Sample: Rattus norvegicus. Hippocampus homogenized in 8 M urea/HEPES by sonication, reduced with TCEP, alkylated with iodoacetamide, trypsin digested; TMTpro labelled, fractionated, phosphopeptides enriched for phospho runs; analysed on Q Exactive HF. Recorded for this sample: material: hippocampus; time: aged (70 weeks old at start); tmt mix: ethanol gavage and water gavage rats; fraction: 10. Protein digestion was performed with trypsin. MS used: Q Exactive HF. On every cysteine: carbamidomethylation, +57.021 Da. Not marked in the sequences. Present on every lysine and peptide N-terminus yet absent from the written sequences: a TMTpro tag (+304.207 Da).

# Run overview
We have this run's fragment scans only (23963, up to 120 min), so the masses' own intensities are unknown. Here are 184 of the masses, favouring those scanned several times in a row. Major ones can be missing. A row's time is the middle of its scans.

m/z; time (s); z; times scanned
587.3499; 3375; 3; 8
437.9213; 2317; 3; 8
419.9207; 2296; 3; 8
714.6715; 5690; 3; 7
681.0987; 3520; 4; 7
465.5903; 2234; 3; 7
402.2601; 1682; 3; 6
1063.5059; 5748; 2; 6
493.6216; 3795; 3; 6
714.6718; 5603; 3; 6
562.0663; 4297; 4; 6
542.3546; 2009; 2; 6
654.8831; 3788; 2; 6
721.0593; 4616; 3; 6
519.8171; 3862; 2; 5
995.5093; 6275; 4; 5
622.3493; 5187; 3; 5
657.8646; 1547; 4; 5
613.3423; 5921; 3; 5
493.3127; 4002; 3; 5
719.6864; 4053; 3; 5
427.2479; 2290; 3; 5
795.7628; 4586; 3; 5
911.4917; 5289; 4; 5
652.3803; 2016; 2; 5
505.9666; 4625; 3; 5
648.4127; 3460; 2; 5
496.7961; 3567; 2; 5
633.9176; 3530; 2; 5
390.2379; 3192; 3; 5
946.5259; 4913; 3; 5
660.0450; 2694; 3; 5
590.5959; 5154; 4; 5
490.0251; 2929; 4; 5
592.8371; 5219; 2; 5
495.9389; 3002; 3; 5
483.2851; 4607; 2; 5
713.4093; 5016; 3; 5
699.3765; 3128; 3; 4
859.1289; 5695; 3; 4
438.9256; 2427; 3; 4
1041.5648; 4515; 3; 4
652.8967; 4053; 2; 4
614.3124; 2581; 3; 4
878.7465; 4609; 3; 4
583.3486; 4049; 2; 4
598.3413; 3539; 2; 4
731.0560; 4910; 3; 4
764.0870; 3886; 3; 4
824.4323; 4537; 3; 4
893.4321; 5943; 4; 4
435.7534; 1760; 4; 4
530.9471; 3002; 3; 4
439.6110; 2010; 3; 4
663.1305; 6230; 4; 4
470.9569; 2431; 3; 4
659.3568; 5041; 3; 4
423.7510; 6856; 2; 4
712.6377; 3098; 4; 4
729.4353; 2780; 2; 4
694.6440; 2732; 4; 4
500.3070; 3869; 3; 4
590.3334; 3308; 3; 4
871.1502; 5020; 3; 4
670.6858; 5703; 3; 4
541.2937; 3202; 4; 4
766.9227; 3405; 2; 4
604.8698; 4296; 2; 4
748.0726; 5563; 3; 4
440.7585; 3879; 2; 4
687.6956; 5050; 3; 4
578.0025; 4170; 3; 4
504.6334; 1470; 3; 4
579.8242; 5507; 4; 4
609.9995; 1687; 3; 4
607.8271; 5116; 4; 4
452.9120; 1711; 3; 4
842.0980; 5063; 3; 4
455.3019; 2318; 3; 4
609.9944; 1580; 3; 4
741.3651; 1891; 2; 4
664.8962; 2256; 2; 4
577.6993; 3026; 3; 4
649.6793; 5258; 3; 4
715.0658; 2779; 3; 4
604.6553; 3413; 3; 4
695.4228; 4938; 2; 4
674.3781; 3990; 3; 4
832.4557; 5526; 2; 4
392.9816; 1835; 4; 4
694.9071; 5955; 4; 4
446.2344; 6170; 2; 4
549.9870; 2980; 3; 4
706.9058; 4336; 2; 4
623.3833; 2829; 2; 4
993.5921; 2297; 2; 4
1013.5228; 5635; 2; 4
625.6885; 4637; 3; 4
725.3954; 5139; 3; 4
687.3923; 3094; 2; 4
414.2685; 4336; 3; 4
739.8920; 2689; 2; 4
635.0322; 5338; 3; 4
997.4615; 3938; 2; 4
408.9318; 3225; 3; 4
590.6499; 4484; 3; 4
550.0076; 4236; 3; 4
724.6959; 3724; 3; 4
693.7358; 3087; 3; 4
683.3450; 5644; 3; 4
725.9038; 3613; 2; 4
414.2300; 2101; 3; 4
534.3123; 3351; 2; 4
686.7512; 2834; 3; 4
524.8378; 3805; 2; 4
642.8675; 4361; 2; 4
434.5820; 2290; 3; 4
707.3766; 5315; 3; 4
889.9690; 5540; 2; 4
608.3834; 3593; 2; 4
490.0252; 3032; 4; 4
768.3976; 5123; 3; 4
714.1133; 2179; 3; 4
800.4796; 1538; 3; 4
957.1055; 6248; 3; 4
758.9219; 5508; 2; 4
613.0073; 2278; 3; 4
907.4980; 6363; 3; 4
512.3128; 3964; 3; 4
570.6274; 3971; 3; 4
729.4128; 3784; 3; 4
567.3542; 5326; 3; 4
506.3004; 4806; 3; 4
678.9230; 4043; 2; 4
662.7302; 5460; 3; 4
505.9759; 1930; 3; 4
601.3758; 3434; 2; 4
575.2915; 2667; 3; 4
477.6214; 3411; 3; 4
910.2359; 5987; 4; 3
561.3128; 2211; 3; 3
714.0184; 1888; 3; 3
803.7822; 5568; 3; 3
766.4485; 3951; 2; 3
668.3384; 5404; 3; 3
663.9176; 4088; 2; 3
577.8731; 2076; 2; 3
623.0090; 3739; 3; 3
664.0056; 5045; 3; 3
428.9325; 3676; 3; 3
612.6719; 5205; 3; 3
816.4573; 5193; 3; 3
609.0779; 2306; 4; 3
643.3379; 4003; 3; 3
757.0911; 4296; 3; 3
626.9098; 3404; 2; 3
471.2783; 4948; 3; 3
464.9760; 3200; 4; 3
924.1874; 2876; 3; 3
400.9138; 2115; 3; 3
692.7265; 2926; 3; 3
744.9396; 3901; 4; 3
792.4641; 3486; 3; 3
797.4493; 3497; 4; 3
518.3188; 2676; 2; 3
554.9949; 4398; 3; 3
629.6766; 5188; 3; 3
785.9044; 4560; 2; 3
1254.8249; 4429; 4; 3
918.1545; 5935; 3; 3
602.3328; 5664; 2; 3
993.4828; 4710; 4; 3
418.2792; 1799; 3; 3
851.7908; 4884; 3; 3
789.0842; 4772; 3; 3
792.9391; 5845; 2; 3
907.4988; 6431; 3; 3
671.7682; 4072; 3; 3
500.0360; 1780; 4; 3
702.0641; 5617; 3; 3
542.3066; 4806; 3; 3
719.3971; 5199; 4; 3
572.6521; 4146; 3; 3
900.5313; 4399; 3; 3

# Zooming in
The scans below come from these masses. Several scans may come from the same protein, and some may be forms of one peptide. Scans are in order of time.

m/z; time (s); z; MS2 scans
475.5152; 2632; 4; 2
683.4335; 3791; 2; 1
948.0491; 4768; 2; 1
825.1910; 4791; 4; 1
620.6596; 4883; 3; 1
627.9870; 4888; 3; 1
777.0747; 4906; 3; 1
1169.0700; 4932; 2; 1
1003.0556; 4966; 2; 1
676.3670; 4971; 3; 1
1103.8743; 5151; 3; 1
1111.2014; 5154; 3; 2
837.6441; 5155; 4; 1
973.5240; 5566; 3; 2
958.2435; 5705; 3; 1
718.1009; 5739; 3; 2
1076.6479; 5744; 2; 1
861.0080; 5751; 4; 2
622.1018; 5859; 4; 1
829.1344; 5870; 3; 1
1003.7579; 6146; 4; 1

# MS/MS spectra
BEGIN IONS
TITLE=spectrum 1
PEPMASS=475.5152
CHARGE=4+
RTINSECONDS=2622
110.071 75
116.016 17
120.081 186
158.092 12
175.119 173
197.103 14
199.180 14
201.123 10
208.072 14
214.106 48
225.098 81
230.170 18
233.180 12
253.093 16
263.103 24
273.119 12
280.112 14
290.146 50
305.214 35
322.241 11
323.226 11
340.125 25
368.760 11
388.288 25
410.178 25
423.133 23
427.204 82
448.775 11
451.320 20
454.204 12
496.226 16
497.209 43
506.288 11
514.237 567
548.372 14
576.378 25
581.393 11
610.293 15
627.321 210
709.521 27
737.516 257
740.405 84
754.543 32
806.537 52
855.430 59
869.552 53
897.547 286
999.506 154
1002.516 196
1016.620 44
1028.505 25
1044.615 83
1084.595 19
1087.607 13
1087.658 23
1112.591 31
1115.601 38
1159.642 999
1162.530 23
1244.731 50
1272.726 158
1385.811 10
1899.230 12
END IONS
Ions assigned: 1159.642 = b4, 514.237 = y4, 897.547 = b2, 737.516 = b1, 627.321 = y5, 120.081 = Imm-F, 175.119 = y1, 1272.726 = b5, 740.405 = y6, 1044.615 = b3, 427.204 = y3, 225.098 = internal SH, 110.071 = Imm-H, 855.430 = y7, 869.552 = a2, 1244.731 = a5, 290.146 = y2, 214.106 = y3^2, 1016.620 = a3, 497.209 = y4-NH3, 305.214 = tag ion, 709.521 = a1, 410.178 = y3-NH3, 340.125 = internal SHD, 263.103 = internal FD, 1162.530 = y9, 423.133 = internal CFD, 496.226 = y4-H2O, 253.093 = internal HD, 610.293 = y5-NH3, 197.103 = internal SH-CO, 273.119 = y2-NH3, 158.092 = y1-NH3, 1385.811 = b6, 201.123 = internal IS
Likeliest peptide: KCFDLISHDR
Estimated probability: 99%

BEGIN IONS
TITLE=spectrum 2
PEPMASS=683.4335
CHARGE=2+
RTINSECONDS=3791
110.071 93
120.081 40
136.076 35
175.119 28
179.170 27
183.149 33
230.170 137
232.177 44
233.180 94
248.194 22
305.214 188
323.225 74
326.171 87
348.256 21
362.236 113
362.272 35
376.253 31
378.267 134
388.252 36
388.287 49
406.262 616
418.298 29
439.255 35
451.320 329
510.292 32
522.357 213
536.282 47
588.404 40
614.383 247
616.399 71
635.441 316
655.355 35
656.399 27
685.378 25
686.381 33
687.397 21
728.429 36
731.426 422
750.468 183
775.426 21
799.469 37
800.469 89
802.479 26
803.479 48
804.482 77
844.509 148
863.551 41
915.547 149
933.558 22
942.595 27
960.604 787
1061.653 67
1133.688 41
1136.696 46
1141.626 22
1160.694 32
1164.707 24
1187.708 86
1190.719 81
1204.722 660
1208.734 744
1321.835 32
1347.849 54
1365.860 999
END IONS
Ions assigned: 1365.860 = p, 960.604 = y6, 406.262 = b1, 731.426 = b4, 451.320 = y1, 635.441 = y3, 522.357 = y2, 305.214 = tag ion, 750.468 = y4, 915.547 = b6, 844.509 = b5, 378.267 = a1, 326.171 = internal PLD, 616.399 = b3, 863.551 = y5, 588.404 = a3, 439.255 = internal PLDI, 510.292 = internal PLDIA, 942.595 = y6-H2O
Likeliest peptide: TPLDIAK
Estimated probability: 60%
Close rivals: TPLDLAK (confidence 40%)

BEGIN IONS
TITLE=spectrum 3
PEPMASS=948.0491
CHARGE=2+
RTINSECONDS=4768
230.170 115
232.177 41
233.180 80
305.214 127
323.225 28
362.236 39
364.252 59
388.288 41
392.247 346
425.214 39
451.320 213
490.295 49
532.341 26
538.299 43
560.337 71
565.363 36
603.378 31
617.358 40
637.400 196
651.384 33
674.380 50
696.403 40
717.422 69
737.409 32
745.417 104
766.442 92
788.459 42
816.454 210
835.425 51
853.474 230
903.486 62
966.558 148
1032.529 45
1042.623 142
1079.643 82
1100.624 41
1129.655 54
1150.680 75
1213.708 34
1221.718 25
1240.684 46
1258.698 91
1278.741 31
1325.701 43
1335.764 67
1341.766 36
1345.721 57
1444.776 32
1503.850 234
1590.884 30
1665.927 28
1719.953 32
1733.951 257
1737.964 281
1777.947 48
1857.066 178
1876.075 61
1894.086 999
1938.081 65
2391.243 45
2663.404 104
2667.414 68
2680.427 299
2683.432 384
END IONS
Ions assigned: 392.247 = b1, 1503.850 = y12, 853.474 = y4, 451.320 = y1, 816.454 = b7, 637.400 = y2, 966.558 = y5, 1042.623 = b9, 305.214 = tag ion, 745.417 = b6, 766.442 = y3, 1258.698 = b11, 1079.643 = y6, 1150.680 = y7, 560.337 = b3, 1335.764 = y10, 364.252 = a1, 1129.655 = b10, 674.380 = b5, 1240.684 = b11-H2O, 617.358 = b4, 425.214 = internal PAGGAA, 1444.776 = b12, 1278.741 = y9, 532.341 = a3, 1221.718 = y8
Likeliest peptide: SPAGGAALLSEWK
Estimated probability: 99%
Likely also present: GQLNADEISLRPAQSFLMNK, charge 3, m/z 947.52; its peaks: 490.295 = b2, 565.363 = y2, 603.378 = b3, 696.403 = y3, 717.422 = b4, 788.459 = b5, 903.486 = b6, 1032.529 = b7, 1345.721 = b10, 1938.081 = y14

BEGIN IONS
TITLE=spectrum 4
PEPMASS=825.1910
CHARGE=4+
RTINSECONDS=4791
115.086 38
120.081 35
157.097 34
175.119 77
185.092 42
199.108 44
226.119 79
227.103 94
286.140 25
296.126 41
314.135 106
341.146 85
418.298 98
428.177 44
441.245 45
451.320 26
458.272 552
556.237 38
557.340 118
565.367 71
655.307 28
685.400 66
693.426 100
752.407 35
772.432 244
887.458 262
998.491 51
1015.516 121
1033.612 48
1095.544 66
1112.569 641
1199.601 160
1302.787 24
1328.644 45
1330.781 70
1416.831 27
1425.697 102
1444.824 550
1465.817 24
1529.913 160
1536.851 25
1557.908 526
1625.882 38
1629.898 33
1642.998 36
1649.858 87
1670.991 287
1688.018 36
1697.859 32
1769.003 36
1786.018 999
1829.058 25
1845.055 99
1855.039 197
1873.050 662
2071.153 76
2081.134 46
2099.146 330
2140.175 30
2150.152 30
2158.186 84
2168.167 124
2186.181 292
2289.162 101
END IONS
Ions assigned: 1786.018 = b13, 1873.050 = b14, 1112.569 = y10, 458.272 = y4, 1444.824 = b10, 1557.908 = b11, 2099.146 = b16, 2186.181 = b17, 1670.991 = b12, 887.458 = y8, 772.432 = y7, 1855.039 = b14-H2O, 1529.913 = a11, 1199.601 = y11, 2168.167 = b17-H2O, 1015.516 = y9, 557.340 = y5, 314.135 = internal SPE, 1425.697 = y13, 693.426 = b3, 1845.055 = a14, 418.298 = b1, 227.103 = internal PE, 341.146 = internal PQD, 2158.186 = a17, 226.119 = internal QP, 175.119 = y1, 2071.153 = a16, 565.367 = b2, 1330.781 = b9, 685.400 = y6, 1095.544 = y10-NH3, 998.491 = y9-NH3, 1033.612 = b6, 2081.134 = b16-H2O, 441.245 = y4-NH3, 1328.644 = y12, 199.108 = internal PE-CO, 428.177 = internal SPQD, 185.092 = internal PS, 296.126 = internal SPE-H2O, 556.237 = internal PQDSQ, 1769.003 = b13-NH3, 1642.998 = a12, 120.081 = Imm-F, 157.097 = internal PS-CO, 655.307 = internal PQDSQV, 1416.831 = a10, 1302.787 = a9
Likeliest peptide: LFQPSRPSLNLLDSPESPQDSQVPSVR
Estimated probability: 99%

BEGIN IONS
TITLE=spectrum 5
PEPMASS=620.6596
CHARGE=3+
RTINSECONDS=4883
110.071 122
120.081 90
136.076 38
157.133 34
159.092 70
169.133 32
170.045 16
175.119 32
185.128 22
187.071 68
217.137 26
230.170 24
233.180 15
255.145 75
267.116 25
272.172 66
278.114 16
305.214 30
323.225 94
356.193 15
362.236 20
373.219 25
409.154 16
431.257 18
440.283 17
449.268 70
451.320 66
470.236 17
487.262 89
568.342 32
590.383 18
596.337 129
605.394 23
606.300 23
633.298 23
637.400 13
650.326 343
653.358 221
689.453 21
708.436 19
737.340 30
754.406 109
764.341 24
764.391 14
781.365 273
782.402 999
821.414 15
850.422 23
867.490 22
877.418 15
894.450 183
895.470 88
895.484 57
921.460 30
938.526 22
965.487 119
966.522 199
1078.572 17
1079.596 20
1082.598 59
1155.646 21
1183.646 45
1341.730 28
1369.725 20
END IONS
Ions assigned: 782.402 = b5, 650.326 = y5, 781.365 = y6, 653.358 = b4, 966.522 = b7, 894.450 = y7, 596.337 = b3, 965.487 = y8, 754.406 = a5, 120.081 = Imm-F, 487.262 = y4, 255.145 = y2-NH3, 449.268 = b2, 187.071 = internal GE, 272.172 = y2, 895.484 = b6, 136.076 = Imm-Y, 157.133 = internal LA-CO, 568.342 = a3, 175.119 = y1, 305.214 = tag ion, 373.219 = y3, 764.341 = y6-NH3, 633.298 = y5-NH3, 867.490 = a6, 185.128 = internal LA, 938.526 = a7, 362.236 = b1, 1079.596 = b8, 431.257 = b2-H2O, 470.236 = y4-NH3, 1078.572 = y9, 278.114 = internal YN, 409.154 = internal MYN, 877.418 = y7-NH3, 356.193 = y3-NH3, 764.391 = b5-H2O
Likeliest peptide: GSFGELALMYNTPR
Estimated probability: 99%

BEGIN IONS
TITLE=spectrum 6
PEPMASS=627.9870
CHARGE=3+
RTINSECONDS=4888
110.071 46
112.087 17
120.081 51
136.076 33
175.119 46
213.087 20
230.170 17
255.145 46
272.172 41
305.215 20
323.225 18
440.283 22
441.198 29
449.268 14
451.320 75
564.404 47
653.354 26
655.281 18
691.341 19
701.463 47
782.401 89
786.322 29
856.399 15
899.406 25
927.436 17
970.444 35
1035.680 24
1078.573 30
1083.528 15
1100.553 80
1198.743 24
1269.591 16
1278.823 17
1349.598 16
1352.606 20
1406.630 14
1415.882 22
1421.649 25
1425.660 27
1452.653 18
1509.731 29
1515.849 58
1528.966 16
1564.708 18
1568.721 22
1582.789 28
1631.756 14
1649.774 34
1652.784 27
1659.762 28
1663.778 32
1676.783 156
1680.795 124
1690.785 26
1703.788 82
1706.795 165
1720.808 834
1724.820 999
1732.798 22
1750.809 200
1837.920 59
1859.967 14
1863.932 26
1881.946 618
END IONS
Ions assigned: 1881.946 = p, 120.081 = Imm-F, 175.119 = y1, 255.145 = y2-NH3, 272.172 = y2, 136.076 = Imm-Y, 1078.573 = y9, 1509.731 = b11, 653.354 = b4, 305.215 = tag ion, 112.087 = Imm-R-NH3, 1269.591 = y11-NH3, 449.268 = b2
Likeliest peptide: GSFGELALMYNTPR and a sodium ion in place of a proton (+21.982 Da), position not fixed by the fragments
Estimated probability: 40%

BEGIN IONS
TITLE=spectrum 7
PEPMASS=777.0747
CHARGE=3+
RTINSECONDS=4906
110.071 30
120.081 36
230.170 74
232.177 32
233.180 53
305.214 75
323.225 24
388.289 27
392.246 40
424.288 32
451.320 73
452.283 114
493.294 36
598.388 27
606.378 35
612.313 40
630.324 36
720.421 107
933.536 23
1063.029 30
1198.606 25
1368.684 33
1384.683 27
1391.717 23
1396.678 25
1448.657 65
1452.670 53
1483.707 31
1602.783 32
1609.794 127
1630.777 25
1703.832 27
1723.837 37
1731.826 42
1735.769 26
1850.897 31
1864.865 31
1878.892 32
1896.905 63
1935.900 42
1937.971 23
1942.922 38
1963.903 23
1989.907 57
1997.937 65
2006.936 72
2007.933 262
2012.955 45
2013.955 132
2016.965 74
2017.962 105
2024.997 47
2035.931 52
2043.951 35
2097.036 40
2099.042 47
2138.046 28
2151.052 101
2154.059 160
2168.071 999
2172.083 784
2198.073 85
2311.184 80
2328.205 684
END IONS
Ions assigned: 1609.794 = y10, 720.421 = b4, 305.214 = tag ion, 451.320 = y1, 1731.826 = b12, 392.246 = b1, 1723.837 = y11, 120.081 = Imm-F, 493.294 = b2, 606.378 = b3, 1368.684 = a9, 1602.783 = a11, 1878.892 = b13, 1850.897 = a13, 1483.707 = b10, 1703.832 = a12, 1384.683 = y8, 598.388 = y2, 1630.777 = b11, 1198.606 = y7, 1396.678 = b9, 933.536 = y5, 1937.971 = y13
Likeliest peptide: STLNPQWNESFTFK and a sodium ion in place of a proton (+21.982 Da), position not fixed by the fragments
Estimated probability: 40%

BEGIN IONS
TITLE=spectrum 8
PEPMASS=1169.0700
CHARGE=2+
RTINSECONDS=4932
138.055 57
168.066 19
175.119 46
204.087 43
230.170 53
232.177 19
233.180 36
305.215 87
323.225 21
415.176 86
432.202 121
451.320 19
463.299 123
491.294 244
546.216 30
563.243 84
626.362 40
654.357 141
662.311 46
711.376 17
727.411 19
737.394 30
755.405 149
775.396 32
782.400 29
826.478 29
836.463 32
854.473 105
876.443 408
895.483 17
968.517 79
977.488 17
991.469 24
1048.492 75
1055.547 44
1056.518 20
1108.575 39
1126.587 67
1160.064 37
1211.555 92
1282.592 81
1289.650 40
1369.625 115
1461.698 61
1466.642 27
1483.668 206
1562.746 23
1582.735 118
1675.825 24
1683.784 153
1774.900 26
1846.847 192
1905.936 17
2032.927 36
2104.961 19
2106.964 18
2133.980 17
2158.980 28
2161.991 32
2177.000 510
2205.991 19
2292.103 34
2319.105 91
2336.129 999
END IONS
Ions assigned: 876.443 = y7, 491.294 = b1, 1483.668 = y13, 1846.847 = y16, 1683.784 = y15, 755.405 = b3, 654.357 = b2, 463.299 = a1, 432.202 = y3, 1582.735 = y14, 1369.625 = y12, 854.473 = b4, 1211.555 = y10, 305.215 = tag ion, 415.176 = y3-NH3, 563.243 = y4, 1282.592 = y11, 968.517 = b5, 1048.492 = y9, 1126.587 = b7, 1461.698 = b10, 662.311 = y5, 175.119 = y1, 1055.547 = b6, 626.362 = a2, 1289.650 = b8, 1108.575 = b7-H2O, 1160.064 = p-H2O^2, 836.463 = b4-H2O, 775.396 = y6, 546.216 = y4-NH3, 737.394 = b3-H2O, 826.478 = a4, 1466.642 = y13-NH3, 1774.900 = b13, 991.469 = y8, 1675.825 = b12, 1562.746 = b11, 727.411 = a3, 1905.936 = b14
Likeliest peptide: WYTVNSAYGDTIVMPCR
Estimated probability: 99%

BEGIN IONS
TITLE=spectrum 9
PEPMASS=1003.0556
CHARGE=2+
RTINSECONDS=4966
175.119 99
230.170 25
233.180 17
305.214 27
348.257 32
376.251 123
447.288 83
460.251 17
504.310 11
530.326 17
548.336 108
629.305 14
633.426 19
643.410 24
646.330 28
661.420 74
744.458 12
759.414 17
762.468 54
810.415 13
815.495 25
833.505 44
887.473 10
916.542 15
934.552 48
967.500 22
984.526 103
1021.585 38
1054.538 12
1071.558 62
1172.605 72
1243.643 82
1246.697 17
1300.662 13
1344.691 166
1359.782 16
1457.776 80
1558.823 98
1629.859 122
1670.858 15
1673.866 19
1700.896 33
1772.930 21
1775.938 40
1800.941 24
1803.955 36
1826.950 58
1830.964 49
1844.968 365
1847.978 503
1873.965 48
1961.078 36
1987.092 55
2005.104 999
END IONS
Ions assigned: 2005.104 = p, 1344.691 = y13, 376.251 = b1, 1629.859 = y16, 548.336 = b3, 984.526 = y9, 175.119 = y1, 1558.823 = y15, 447.288 = b2, 1243.643 = y12, 1457.776 = y14, 661.420 = b4, 1172.605 = y11, 1071.558 = y10, 762.468 = b5, 934.552 = b7, 833.505 = b6, 1021.585 = b8, 348.257 = a1, 646.330 = y5, 305.214 = tag ion, 815.495 = b6-H2O, 643.410 = b4-H2O, 967.500 = y9-NH3, 633.426 = a4, 1246.697 = b11, 759.414 = y6, 460.251 = y4, 530.326 = b3-H2O, 1359.782 = b12, 916.542 = b7-H2O, 629.305 = y5-NH3, 1054.538 = y10-NH3, 744.458 = b5-H2O, 887.473 = y8
Likeliest peptide: AATITATSPGALWGLDR
Estimated probability: 99%

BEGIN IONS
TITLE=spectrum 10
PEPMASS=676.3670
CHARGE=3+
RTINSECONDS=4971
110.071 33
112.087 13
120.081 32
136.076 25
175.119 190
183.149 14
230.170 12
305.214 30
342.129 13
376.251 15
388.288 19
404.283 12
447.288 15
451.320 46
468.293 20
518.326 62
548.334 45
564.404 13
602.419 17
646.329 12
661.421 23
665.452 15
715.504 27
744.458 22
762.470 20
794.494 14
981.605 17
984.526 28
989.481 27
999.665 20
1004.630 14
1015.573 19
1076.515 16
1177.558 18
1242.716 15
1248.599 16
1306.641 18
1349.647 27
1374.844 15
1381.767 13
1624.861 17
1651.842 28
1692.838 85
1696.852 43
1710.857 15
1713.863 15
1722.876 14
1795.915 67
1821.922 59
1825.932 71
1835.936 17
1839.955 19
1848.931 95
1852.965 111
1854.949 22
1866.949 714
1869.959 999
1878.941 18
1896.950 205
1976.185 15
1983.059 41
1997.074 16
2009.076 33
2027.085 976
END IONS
Ions assigned: no assignments
Likeliest peptide: unassigned

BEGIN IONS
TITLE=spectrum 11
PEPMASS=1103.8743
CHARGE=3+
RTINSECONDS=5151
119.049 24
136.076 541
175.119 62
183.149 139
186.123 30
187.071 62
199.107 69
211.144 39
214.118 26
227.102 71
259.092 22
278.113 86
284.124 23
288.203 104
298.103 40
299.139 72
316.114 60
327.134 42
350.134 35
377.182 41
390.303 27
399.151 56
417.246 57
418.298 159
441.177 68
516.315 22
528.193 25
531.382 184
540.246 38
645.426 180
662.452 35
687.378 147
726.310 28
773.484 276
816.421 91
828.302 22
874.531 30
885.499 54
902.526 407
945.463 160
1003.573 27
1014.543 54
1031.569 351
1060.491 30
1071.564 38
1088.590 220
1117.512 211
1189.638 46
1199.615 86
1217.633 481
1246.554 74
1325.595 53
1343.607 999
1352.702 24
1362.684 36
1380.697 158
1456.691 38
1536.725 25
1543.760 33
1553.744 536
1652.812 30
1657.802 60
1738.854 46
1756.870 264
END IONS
Ions assigned: 1343.607 = y12, 136.076 = Imm-Y, 1553.744 = y14, 1217.633 = b8, 902.526 = b5, 1031.569 = b6, 773.484 = b4, 1756.870 = b12, 1088.590 = b7, 1117.512 = y10, 531.382 = b2, 645.426 = b3, 945.463 = y8, 418.298 = b1, 1380.697 = b9, 687.378 = y6, 183.149 = internal PI-CO, 288.203 = y2, 816.421 = y7, 278.113 = internal YN, 1199.615 = b8-H2O, 1246.554 = y11, 299.139 = internal YY-CO, 227.102 = internal PE, 199.107 = internal PE-CO, 441.177 = internal YYN, 175.119 = y1, 187.071 = internal EG, 316.114 = internal EEG, 1657.802 = b11, 417.246 = y3, 399.151 = internal PEGD, 1014.543 = b6-NH3, 885.499 = b5-NH3, 1325.595 = y12-H2O, 1189.638 = a8, 1738.854 = b12-H2O, 327.134 = internal YY, 377.182 = internal YNV, 298.103 = internal EEG-H2O, 211.144 = internal PI, 1071.564 = b7-NH3, 1456.691 = y13, 540.246 = internal YYNV, 1362.684 = b9-H2O, 350.134 = internal GEY, 1543.760 = b10, 874.531 = a5, 1652.812 = y15, 186.123 = internal NV-CO, 1060.491 = y9, 390.303 = a1, 1003.573 = a6, 214.118 = internal NV, 1536.725 = y14-NH3, 528.193 = internal PEGDE, 1352.702 = a9, 284.124 = internal PEG, 516.315 = y4, 259.092 = internal EE
Likeliest peptide: LLNQEEGEYYNVPIPEGDEEGNVELR
Estimated probability: 99%

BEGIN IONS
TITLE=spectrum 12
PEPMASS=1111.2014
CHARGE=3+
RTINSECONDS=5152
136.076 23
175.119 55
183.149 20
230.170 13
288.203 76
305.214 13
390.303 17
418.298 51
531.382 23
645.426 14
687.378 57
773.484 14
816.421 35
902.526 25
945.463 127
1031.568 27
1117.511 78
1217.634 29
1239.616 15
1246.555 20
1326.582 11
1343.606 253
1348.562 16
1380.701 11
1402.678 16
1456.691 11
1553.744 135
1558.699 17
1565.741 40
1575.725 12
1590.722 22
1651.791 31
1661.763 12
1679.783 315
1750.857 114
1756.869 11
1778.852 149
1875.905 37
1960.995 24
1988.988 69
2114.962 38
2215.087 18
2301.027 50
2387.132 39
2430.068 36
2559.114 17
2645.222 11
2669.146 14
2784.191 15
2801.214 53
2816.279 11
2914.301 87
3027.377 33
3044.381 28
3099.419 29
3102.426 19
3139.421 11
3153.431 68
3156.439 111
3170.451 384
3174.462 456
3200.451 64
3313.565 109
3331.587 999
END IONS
Relative to scan 11, the neutral mass is about 21.98 Da heavier. Recurring here: scan 11's y6, y7, y8, y10, y11, y12, y13 and y14. Moved by the same mass: scan 11's b8 to 1239.616, b9 to 1402.678, b10 to 1565.741, b11 to 1679.783, b12 to 1778.852.
Ions assigned: 3331.587 = p, 1679.783 = b11, 1343.606 = y12, 1778.852 = b12, 1553.744 = y14, 945.463 = y8, 1750.857 = a12, 2914.301 = y25, 1117.511 = y10, 288.203 = y2, 1988.988 = b14, 687.378 = y6, 175.119 = y1, 2801.214 = y24, 418.298 = b1, 2301.027 = y20, 1565.741 = b10, 2387.132 = b18, 1875.905 = b13, 2430.068 = y21, 816.421 = y7, 3027.377 = b24-NH3, 1651.791 = a11, 3044.381 = b24, 1031.568 = b6, 902.526 = b5, 1960.995 = a14, 531.382 = b2, 136.076 = Imm-Y, 1246.555 = y11, 2215.087 = b16, 2559.114 = y22, 390.303 = a1, 1402.678 = b9, 2784.191 = y24-NH3, 1239.616 = b8, 2669.146 = y23-H2O, 645.426 = b3, 773.484 = b4, 305.214 = tag ion, 1661.763 = b11-H2O, 2816.279 = b22, 2645.222 = b20, 1326.582 = y12-NH3, 1456.691 = y13
Likeliest peptide: LLNQEEGEYYNVPIPEGDEEGNVELR with a sodium ion in place of a proton (+21.982 Da) (unlocalised)
Estimated probability: 90%

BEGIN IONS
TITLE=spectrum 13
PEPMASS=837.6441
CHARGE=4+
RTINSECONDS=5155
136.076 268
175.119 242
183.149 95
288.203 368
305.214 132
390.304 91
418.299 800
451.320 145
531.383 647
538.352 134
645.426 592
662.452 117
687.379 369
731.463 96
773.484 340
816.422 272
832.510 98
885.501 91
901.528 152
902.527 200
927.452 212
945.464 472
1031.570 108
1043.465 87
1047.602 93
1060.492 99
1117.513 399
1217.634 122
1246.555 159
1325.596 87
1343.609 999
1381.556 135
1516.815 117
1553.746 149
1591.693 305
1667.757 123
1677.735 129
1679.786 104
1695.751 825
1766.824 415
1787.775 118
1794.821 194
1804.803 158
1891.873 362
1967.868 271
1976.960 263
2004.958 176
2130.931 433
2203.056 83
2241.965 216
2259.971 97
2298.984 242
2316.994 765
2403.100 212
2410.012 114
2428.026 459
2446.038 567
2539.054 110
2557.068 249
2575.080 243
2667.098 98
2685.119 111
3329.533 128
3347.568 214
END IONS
Ions assigned: no assignments
Likeliest peptide: not identified

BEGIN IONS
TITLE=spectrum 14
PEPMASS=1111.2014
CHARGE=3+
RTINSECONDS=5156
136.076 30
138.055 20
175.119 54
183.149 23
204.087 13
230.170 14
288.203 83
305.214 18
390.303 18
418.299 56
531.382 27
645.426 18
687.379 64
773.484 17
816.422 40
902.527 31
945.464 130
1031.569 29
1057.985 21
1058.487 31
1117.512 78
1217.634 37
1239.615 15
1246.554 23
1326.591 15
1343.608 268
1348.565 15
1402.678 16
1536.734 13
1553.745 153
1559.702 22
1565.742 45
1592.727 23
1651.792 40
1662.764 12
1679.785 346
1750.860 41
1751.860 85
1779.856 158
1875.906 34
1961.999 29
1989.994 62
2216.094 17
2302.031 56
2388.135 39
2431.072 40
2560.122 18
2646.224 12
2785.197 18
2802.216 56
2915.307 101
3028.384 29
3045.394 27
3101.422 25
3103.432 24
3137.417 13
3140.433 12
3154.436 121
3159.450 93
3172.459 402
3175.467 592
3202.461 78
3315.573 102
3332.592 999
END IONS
Same precursor as scan 12 and at about the same time. Recurring here: that scan's y2, y6, y7, y8, y10, y11, y12 and y14.
Ions assigned: 1679.785 = b11, 1343.608 = y12, 1553.745 = y14, 945.464 = y8, 288.203 = y2, 1117.512 = y10, 687.379 = y6, 418.299 = b1, 175.119 = y1, 1565.742 = b10, 1651.792 = a11, 816.422 = y7, 1875.906 = b13, 902.527 = b5, 136.076 = Imm-Y, 1031.569 = b6, 531.382 = b2, 1246.554 = y11, 305.214 = tag ion, 390.303 = a1, 645.426 = b3, 773.484 = b4, 1402.678 = b9, 1239.615 = b8, 1326.591 = y12-NH3, 3140.433 = b25-NH3, 1662.764 = b11-NH3
Likeliest peptide: LLNQEEGEYYNVPIPEGDEEGNVELR and a sodium ion in place of a proton (+21.982 Da), position not fixed by the fragments
Estimated probability: 90%

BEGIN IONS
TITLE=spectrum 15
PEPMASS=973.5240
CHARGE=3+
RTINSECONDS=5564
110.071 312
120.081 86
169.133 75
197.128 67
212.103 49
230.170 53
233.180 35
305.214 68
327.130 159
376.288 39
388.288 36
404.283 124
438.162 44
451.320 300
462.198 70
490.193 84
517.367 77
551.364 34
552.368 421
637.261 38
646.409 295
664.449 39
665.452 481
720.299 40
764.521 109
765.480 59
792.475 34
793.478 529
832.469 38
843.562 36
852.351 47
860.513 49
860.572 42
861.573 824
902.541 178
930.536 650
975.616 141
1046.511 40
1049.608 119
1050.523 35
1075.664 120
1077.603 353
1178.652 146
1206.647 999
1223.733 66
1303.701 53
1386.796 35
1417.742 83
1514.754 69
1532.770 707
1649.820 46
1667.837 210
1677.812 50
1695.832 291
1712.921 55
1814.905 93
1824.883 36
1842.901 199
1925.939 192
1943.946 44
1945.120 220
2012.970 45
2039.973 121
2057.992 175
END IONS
Ions assigned: 1206.647 = b7, 861.573 = y5, 1532.770 = b10, 930.536 = b5, 793.478 = b4, 665.452 = y3, 552.368 = y2, 1077.603 = b6, 110.071 = Imm-H, 451.320 = y1, 646.409 = b3, 1695.832 = b11, 1667.837 = a11, 1842.901 = b12, 1925.939 = b13-H2O, 902.541 = a5, 2057.992 = b14, 327.130 = internal PND, 1178.652 = a7, 975.616 = y6, 404.283 = b1, 2039.973 = b14-H2O, 1049.608 = a6, 764.521 = y4, 1814.905 = a12, 120.081 = Imm-F, 490.193 = internal PNDY, 1417.742 = b9, 517.367 = b2, 169.133 = internal PV-CO, 1514.754 = b10-H2O, 305.214 = tag ion, 197.128 = internal PV, 1223.733 = y8, 765.480 = a4, 1712.921 = y12, 1303.701 = b8, 1677.812 = b11-H2O, 212.103 = internal PN, 1943.946 = b13, 376.288 = a1, 637.261 = internal PNDYF, 843.562 = y5-H2O, 1824.883 = b12-H2O, 1386.796 = y9
Likeliest peptide: VLEFHFEPNDYFTNPVLTK
Estimated probability: 99%

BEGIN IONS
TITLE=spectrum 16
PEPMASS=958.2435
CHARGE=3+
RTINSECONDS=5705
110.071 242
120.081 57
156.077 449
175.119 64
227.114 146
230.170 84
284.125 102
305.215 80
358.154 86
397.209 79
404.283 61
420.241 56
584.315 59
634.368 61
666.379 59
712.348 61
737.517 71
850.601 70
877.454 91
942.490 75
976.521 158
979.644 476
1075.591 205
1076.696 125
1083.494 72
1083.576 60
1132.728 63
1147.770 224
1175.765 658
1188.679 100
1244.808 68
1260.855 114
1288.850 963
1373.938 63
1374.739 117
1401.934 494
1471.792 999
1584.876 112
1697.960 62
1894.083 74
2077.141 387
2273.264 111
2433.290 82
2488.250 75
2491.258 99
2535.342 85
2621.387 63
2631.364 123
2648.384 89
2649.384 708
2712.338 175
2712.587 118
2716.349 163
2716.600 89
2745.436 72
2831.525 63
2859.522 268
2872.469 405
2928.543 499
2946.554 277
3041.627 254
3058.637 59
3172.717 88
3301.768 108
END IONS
Ions assigned: 1471.792 = y13, 1288.850 = b6, 1175.765 = b5, 1401.934 = b7, 979.644 = b3, 1147.770 = a5, 1075.591 = y9, 976.521 = y8, 1076.696 = b4, 1374.739 = y12, 1260.855 = a6, 1584.876 = y14, 284.125 = internal PGE, 1188.679 = y10, 877.454 = y7, 305.215 = tag ion, 397.209 = internal LPGE, 1894.083 = y17, 737.517 = b1, 850.601 = b2, 175.119 = y1, 1373.938 = a7, 1697.960 = y15, 634.368 = y5, 120.081 = Imm-F
Likeliest peptide: KLEPVLLPGEIVVNEVNFVR
Estimated probability: 99%

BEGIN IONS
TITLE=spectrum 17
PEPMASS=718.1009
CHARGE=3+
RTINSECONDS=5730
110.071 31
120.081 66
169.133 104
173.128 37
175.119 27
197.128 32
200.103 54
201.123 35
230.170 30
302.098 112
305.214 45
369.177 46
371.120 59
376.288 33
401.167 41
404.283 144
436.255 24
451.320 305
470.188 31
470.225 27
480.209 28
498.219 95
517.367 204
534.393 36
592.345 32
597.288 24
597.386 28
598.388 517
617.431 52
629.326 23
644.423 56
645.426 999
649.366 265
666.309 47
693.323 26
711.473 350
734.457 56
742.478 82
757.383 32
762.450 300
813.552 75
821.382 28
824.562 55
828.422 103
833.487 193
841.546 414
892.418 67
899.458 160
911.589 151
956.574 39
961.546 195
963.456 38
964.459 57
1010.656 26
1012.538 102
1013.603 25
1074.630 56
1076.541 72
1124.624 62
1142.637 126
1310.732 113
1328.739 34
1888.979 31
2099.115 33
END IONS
Ions assigned: 645.426 = b3, 598.388 = y2, 841.546 = b5, 711.473 = y3, 451.320 = y1, 517.367 = b2, 911.589 = y5, 404.283 = b1, 1142.637 = b8, 1310.732 = b10-H2O, 302.098 = internal DGE, 169.133 = internal PV-CO, 498.219 = internal PVDGE, 742.478 = b4, 813.552 = a5, 120.081 = Imm-F, 1124.624 = b8-H2O, 824.562 = y4, 617.431 = a3, 369.177 = internal PVDG, 305.214 = tag ion, 401.167 = internal VDGE, 956.574 = b6, 173.128 = internal SI-CO, 201.123 = internal SI, 1328.739 = b10, 376.288 = a1, 197.128 = internal PV, 1010.656 = y6, 1013.603 = b7, 597.288 = internal PVDGEV
Likeliest peptide: VLQPVDGEVSILFK
Estimated probability: 99%

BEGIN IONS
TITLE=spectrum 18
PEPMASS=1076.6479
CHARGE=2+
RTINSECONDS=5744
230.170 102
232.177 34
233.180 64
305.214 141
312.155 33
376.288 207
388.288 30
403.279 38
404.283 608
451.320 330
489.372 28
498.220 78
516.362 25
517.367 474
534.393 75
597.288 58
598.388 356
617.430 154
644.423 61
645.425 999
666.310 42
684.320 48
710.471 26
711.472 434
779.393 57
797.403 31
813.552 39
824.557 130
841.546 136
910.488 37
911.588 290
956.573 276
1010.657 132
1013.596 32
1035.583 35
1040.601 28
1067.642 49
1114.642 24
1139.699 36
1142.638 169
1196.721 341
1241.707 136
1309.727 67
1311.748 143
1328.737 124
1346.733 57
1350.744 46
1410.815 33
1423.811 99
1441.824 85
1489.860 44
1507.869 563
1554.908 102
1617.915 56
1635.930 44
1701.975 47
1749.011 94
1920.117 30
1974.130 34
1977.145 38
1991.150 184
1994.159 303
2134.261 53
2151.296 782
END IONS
The same neutral mass as scan 17, in a different charge state and at about the same time. Shared peaks include that scan's b8, b10, y1, y2, y3, y4, y5 and y6.
Ions assigned: 645.425 = b3, 404.283 = b1, 1507.869 = y11, 517.367 = b2, 711.472 = y3, 598.388 = y2, 1196.721 = y8, 451.320 = y1, 911.588 = y5, 956.573 = b6, 376.288 = a1, 1142.638 = b8, 617.430 = a3, 1311.748 = y9, 305.214 = tag ion, 841.546 = b5, 1241.707 = b9, 1010.657 = y6, 824.557 = y4, 1328.737 = b10, 1554.908 = b12, 1423.811 = b11-H2O, 1749.011 = y13, 1441.824 = b11, 498.220 = internal PVDGE, 597.288 = internal PVDGEV, 1617.915 = y12-H2O, 1067.642 = p-H2O^2, 1701.975 = b13, 1489.860 = y11-H2O, 1635.930 = y12, 813.552 = a5, 1139.699 = y7, 1410.815 = y10, 312.155 = internal PVD, 1013.596 = b7, 489.372 = a2, 1114.642 = a8
Likeliest peptide: VLQPVDGEVSILFK
Estimated probability: 99%

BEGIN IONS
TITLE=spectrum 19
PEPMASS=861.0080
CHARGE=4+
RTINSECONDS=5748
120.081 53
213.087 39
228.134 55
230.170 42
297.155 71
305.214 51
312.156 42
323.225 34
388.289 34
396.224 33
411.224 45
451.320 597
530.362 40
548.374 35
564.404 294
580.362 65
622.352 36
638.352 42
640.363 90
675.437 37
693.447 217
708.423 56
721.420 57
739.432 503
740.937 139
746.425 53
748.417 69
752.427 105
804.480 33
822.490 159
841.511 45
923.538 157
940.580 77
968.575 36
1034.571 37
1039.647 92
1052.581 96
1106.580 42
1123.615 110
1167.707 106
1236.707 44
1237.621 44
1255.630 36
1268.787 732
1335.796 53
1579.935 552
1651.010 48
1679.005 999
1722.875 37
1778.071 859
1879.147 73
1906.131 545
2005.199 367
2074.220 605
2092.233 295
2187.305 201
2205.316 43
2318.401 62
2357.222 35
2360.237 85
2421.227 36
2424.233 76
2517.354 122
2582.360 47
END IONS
Ions assigned: 1679.005 = b10, 1778.071 = b11, 1268.787 = b6, 2074.220 = b14-H2O, 451.320 = y1, 1579.935 = b9, 1906.131 = b12, 739.432 = b4, 2005.199 = b13, 2092.233 = b14, 564.404 = y2, 693.447 = y3, 2187.305 = b15-H2O, 822.490 = y4, 923.538 = y5, 740.937 = b8^2, 1123.615 = y7, 1052.581 = y6, 640.363 = b3, 940.580 = internal PKPDVV, 2318.401 = b16, 721.420 = b4-H2O, 228.134 = internal VQ, 120.081 = Imm-F, 305.214 = tag ion, 1651.010 = a10, 411.224 = internal PDVV, 841.511 = internal PKPDV, 1236.707 = y8, 2205.316 = b15, 312.156 = internal PDV, 638.352 = internal PDVVVQ, 530.362 = internal PK, 213.087 = internal PD, 1034.571 = y6-H2O, 675.437 = y3-H2O, 622.352 = b3-H2O, 804.480 = y4-H2O
Likeliest peptide: FSTVPKPDVVVQVSILAETEEIK
Estimated probability: 99%

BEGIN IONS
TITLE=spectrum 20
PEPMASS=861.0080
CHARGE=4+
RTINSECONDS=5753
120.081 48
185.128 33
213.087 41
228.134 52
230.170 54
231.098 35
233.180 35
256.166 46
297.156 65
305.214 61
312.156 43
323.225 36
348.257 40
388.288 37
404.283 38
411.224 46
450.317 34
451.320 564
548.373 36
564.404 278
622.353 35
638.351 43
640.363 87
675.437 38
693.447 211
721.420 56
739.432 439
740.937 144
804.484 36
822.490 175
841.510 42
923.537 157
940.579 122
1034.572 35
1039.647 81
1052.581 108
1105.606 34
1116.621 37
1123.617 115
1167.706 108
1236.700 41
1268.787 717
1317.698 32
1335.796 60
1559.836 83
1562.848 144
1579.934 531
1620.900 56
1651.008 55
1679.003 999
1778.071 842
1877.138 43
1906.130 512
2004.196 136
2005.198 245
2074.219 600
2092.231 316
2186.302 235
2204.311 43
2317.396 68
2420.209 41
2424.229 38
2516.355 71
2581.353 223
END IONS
Same precursor as scan 19 and at about the same time. Shared peaks include scan 19's y1, y2, y3, y4, y5, y6, y7 and y8.
Ions assigned: 1679.003 = b10, 1778.071 = b11, 1268.787 = b6, 2074.219 = b14-H2O, 451.320 = y1, 1579.934 = b9, 1906.130 = b12, 739.432 = b4, 2092.231 = b14, 564.404 = y2, 2005.198 = b13, 693.447 = y3, 822.490 = y4, 923.537 = y5, 740.937 = b8^2, 940.579 = internal PKPDVV, 1123.617 = y7, 1052.581 = y6, 640.363 = b3, 305.214 = tag ion, 721.420 = b4-H2O, 1651.008 = a10, 228.134 = internal VQ, 120.081 = Imm-F, 411.224 = internal PDVV, 638.351 = internal PDVVVQ, 312.156 = internal PDV, 841.510 = internal PKPDV, 213.087 = internal PD, 1236.700 = y8, 675.437 = y3-H2O, 804.484 = y4-H2O, 1034.572 = y6-H2O, 231.098 = internal ET, 622.353 = b3-H2O, 1105.606 = y7-H2O, 185.128 = internal LA
Likeliest peptide: FSTVPKPDVVVQVSILAETEEIK
Estimated probability: 99%

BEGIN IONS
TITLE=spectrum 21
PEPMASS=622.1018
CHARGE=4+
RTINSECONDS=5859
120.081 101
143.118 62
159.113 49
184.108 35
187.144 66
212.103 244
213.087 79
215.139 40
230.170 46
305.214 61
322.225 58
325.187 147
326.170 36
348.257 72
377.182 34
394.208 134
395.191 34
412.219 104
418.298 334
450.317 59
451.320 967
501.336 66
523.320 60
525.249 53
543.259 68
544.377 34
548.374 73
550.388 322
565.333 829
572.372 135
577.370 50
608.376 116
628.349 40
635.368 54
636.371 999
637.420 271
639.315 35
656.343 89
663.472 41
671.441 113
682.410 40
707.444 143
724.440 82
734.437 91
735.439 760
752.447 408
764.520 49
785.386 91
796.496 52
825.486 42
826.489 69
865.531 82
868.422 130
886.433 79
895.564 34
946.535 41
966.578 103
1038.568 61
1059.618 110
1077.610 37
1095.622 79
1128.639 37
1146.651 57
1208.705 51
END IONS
Ions assigned: 636.371 = b3, 451.320 = y1, 565.333 = b2, 735.439 = b4, 752.447 = y4, 418.298 = b1, 550.388 = y2, 637.420 = y3, 212.103 = internal PN, 325.187 = internal PNL, 707.444 = a4, 572.372 = b3-CH4SO, 608.376 = a3, 671.441 = b4-CH4SO, 1059.618 = b7, 412.219 = internal PNLS, 966.578 = y6, 734.437 = y4-H2O, 656.343 = internal PNLSML, 865.531 = y5, 1095.622 = y7, 543.259 = internal PNLSM, 501.336 = b2-CH4SO, 187.144 = internal TI-CO, 305.214 = tag ion, 1146.651 = b8, 1208.705 = y8, 946.535 = b6, 215.139 = internal TI, 1128.639 = b8-H2O, 1077.610 = y7-H2O, 184.108 = internal PN-CO
Likeliest peptide: LM(ox)AVPNLSMLETIDSVK
Estimated probability: 99%

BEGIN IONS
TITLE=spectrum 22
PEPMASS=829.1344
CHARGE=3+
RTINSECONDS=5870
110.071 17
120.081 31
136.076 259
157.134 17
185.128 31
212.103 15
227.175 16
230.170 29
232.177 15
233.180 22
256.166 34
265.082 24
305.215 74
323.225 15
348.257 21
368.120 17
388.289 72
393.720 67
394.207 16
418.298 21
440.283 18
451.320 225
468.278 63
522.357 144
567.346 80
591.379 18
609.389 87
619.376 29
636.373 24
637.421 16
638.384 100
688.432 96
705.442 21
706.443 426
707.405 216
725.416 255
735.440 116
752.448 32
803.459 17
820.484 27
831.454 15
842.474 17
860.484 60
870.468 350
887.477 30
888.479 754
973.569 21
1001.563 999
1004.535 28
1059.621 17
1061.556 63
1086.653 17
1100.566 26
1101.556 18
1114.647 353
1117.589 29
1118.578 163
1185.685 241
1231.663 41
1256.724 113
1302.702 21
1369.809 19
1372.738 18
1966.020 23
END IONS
The same neutral mass as scan 21, at another charge and at about the same time. The peaks in common include scan 21's b1, b3, b4, b7, y1, y3 and y4.
Ions assigned: 451.320 = y1, 735.440 = b4, 305.215 = tag ion, 752.448 = y4, 636.373 = b3, 418.298 = b1, 1059.621 = b7, 637.421 = y3
Likeliest peptide: LM(ox)AVPNLSMLETIDSVK
Estimated probability: 90%

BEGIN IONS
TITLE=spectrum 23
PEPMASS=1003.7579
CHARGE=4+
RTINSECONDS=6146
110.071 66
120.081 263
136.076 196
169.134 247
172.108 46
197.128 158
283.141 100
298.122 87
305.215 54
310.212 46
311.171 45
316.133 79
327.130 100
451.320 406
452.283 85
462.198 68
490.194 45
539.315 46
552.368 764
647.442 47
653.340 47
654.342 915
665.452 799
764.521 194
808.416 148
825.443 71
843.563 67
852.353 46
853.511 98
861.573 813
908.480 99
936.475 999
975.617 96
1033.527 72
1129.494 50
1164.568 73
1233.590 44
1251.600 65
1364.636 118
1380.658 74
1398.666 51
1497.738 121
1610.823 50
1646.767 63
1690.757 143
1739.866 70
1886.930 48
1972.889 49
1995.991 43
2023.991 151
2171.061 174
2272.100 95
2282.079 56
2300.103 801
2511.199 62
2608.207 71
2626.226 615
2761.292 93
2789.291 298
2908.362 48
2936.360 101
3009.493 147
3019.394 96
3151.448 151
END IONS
Compared with scan 15, the neutral mass is about 1093.45 Da heavier. The peaks in common include scan 15's y1, y2, y3, y4, y5 and y6. Shifted by that mass: scan 15's b1 to 1497.738 (b11 here), b2 to 1610.823 (b12 here), b3 to 1739.866 (b13 here), b4 to 1886.930 (b14 here), b5 to 2023.991 (b15 here).
Ions assigned: 936.475 = b6, 654.342 = b3, 861.573 = y5, 2300.103 = b17, 665.452 = y3, 552.368 = y2, 2626.226 = b20, 451.320 = y1, 2789.291 = b21, 120.081 = Imm-F, 169.134 = internal PV-CO, 136.076 = Imm-Y, 764.521 = y4, 2171.061 = b16, 197.128 = internal PV, 3151.448 = b24, 2023.991 = b15, 808.416 = b5, 1497.738 = b11, 2936.360 = b22, 327.130 = internal PND, 283.141 = internal PGQ, 908.480 = a6, 975.617 = y6, 3019.394 = b23-H2O, 2272.100 = a17, 2761.292 = a21, 298.122 = internal PMS-H2O, 452.283 = b1, 316.133 = internal PMS, 1380.658 = b10-H2O, 1164.568 = b8, 1033.527 = b7, 2608.207 = b20-H2O, 1739.866 = b13, 843.563 = y5-H2O, 110.071 = Imm-H, 1251.600 = b9, 2511.199 = b19, 2282.079 = b17-H2O, 305.215 = tag ion, 1398.666 = b10, 1610.823 = b12, 2908.362 = a22, 1886.930 = b14, 647.442 = y3-H2O, 310.212 = internal PVL, 539.315 = b2, 490.194 = internal PNDY, 311.171 = internal NPV, 1233.590 = b9-H2O, 1995.991 = a15
Likeliest peptide: FSDPGQPMSFVLEFHFEPNDYFTNPVLTK
Estimated probability: 99%

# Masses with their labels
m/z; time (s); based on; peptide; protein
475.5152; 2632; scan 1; KCFDLISHDR; Asap2
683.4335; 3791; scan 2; TPLDIAK (I or L uncertain); Asap2
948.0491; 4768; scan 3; SPAGGAALLSEWK; Smpd3
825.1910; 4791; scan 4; LFQPSRPSLNLLDSPESPQDSQVPSVR; Phka1
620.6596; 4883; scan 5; GSFGELALMYNTPR; Prkar2b (or a close relative)
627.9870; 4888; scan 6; GSFGELALMYNTPR + a sodium ion in place of a proton (+21.982 Da) (site open) (only a guess); Prkar2b (or a close relative), if the peptide is right
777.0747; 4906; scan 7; STLNPQWNESFTFK and a sodium ion in place of a proton (+21.982 Da), position not fixed by the fragments (only a guess); Prkca, if the peptide is right
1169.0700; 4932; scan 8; WYTVNSAYGDTIVMPCR; Alcam
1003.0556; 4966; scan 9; AATITATSPGALWGLDR; Prkar2b
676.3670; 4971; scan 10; not assigned; -
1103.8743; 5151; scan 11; LLNQEEGEYYNVPIPEGDEEGNVELR; Prkca
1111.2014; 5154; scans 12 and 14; LLNQEEGEYYNVPIPEGDEEGNVELR with a sodium ion in place of a proton (+21.982 Da) (unlocalised); Prkca
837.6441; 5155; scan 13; not assigned; -
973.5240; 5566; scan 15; VLEFHFEPNDYFTNPVLTK; Nap1l4
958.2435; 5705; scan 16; KLEPVLLPGEIVVNEVNFVR; Mtmr10
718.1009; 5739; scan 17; VLQPVDGEVSILFK; Alcam
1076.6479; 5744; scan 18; VLQPVDGEVSILFK; Alcam
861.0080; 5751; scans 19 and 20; FSTVPKPDVVVQVSILAETEEIK; Phka1
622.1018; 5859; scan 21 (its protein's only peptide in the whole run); LM(ox)AVPNLSMLETIDSVK; Plpbp (rests on one peptide)
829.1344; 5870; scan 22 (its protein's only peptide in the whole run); LM(ox)AVPNLSMLETIDSVK; Plpbp (rests on one peptide)
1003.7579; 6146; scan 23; FSDPGQPMSFVLEFHFEPNDYFTNPVLTK; Nap1l4

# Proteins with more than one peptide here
- Scans 1 and 2: 2 peptides of ArfGAP with SH3 domain, ankyrin repeat and PH domain 2 (Asap2, A0A8I6GLF1). These scans cover residues 367-376 and 659-665 of its 1003 residues.
- Scans 4, 19 and 20: 2 peptides of Phosphorylase b kinase regulatory subunit alpha, skeletal muscle isoform (Phka1, Q64649). These scans cover residues 431-453 and 724-750 of its 1242 residues.
- Scans 5 and 9: 2 peptides of cAMP-dependent protein kinase type II-beta regulatory subunit (Prkar2b, P12369). These scans cover residues 217-247 of its 416 residues. 1 of the peptides could also come from a close relative. Scan 6 may belong here too.
- Scans 8, 17 and 18: 2 peptides of CD166 antigen (Alcam, O35112). These scans cover residues 28-44 and 176-189 of its 583 residues.
- Scans 15 and 23: 2 peptides of Nucleosome assembly protein 1-like 4 (Nap1l4, Q5U2Z3). These scans cover residues 195-223 of its 386 residues.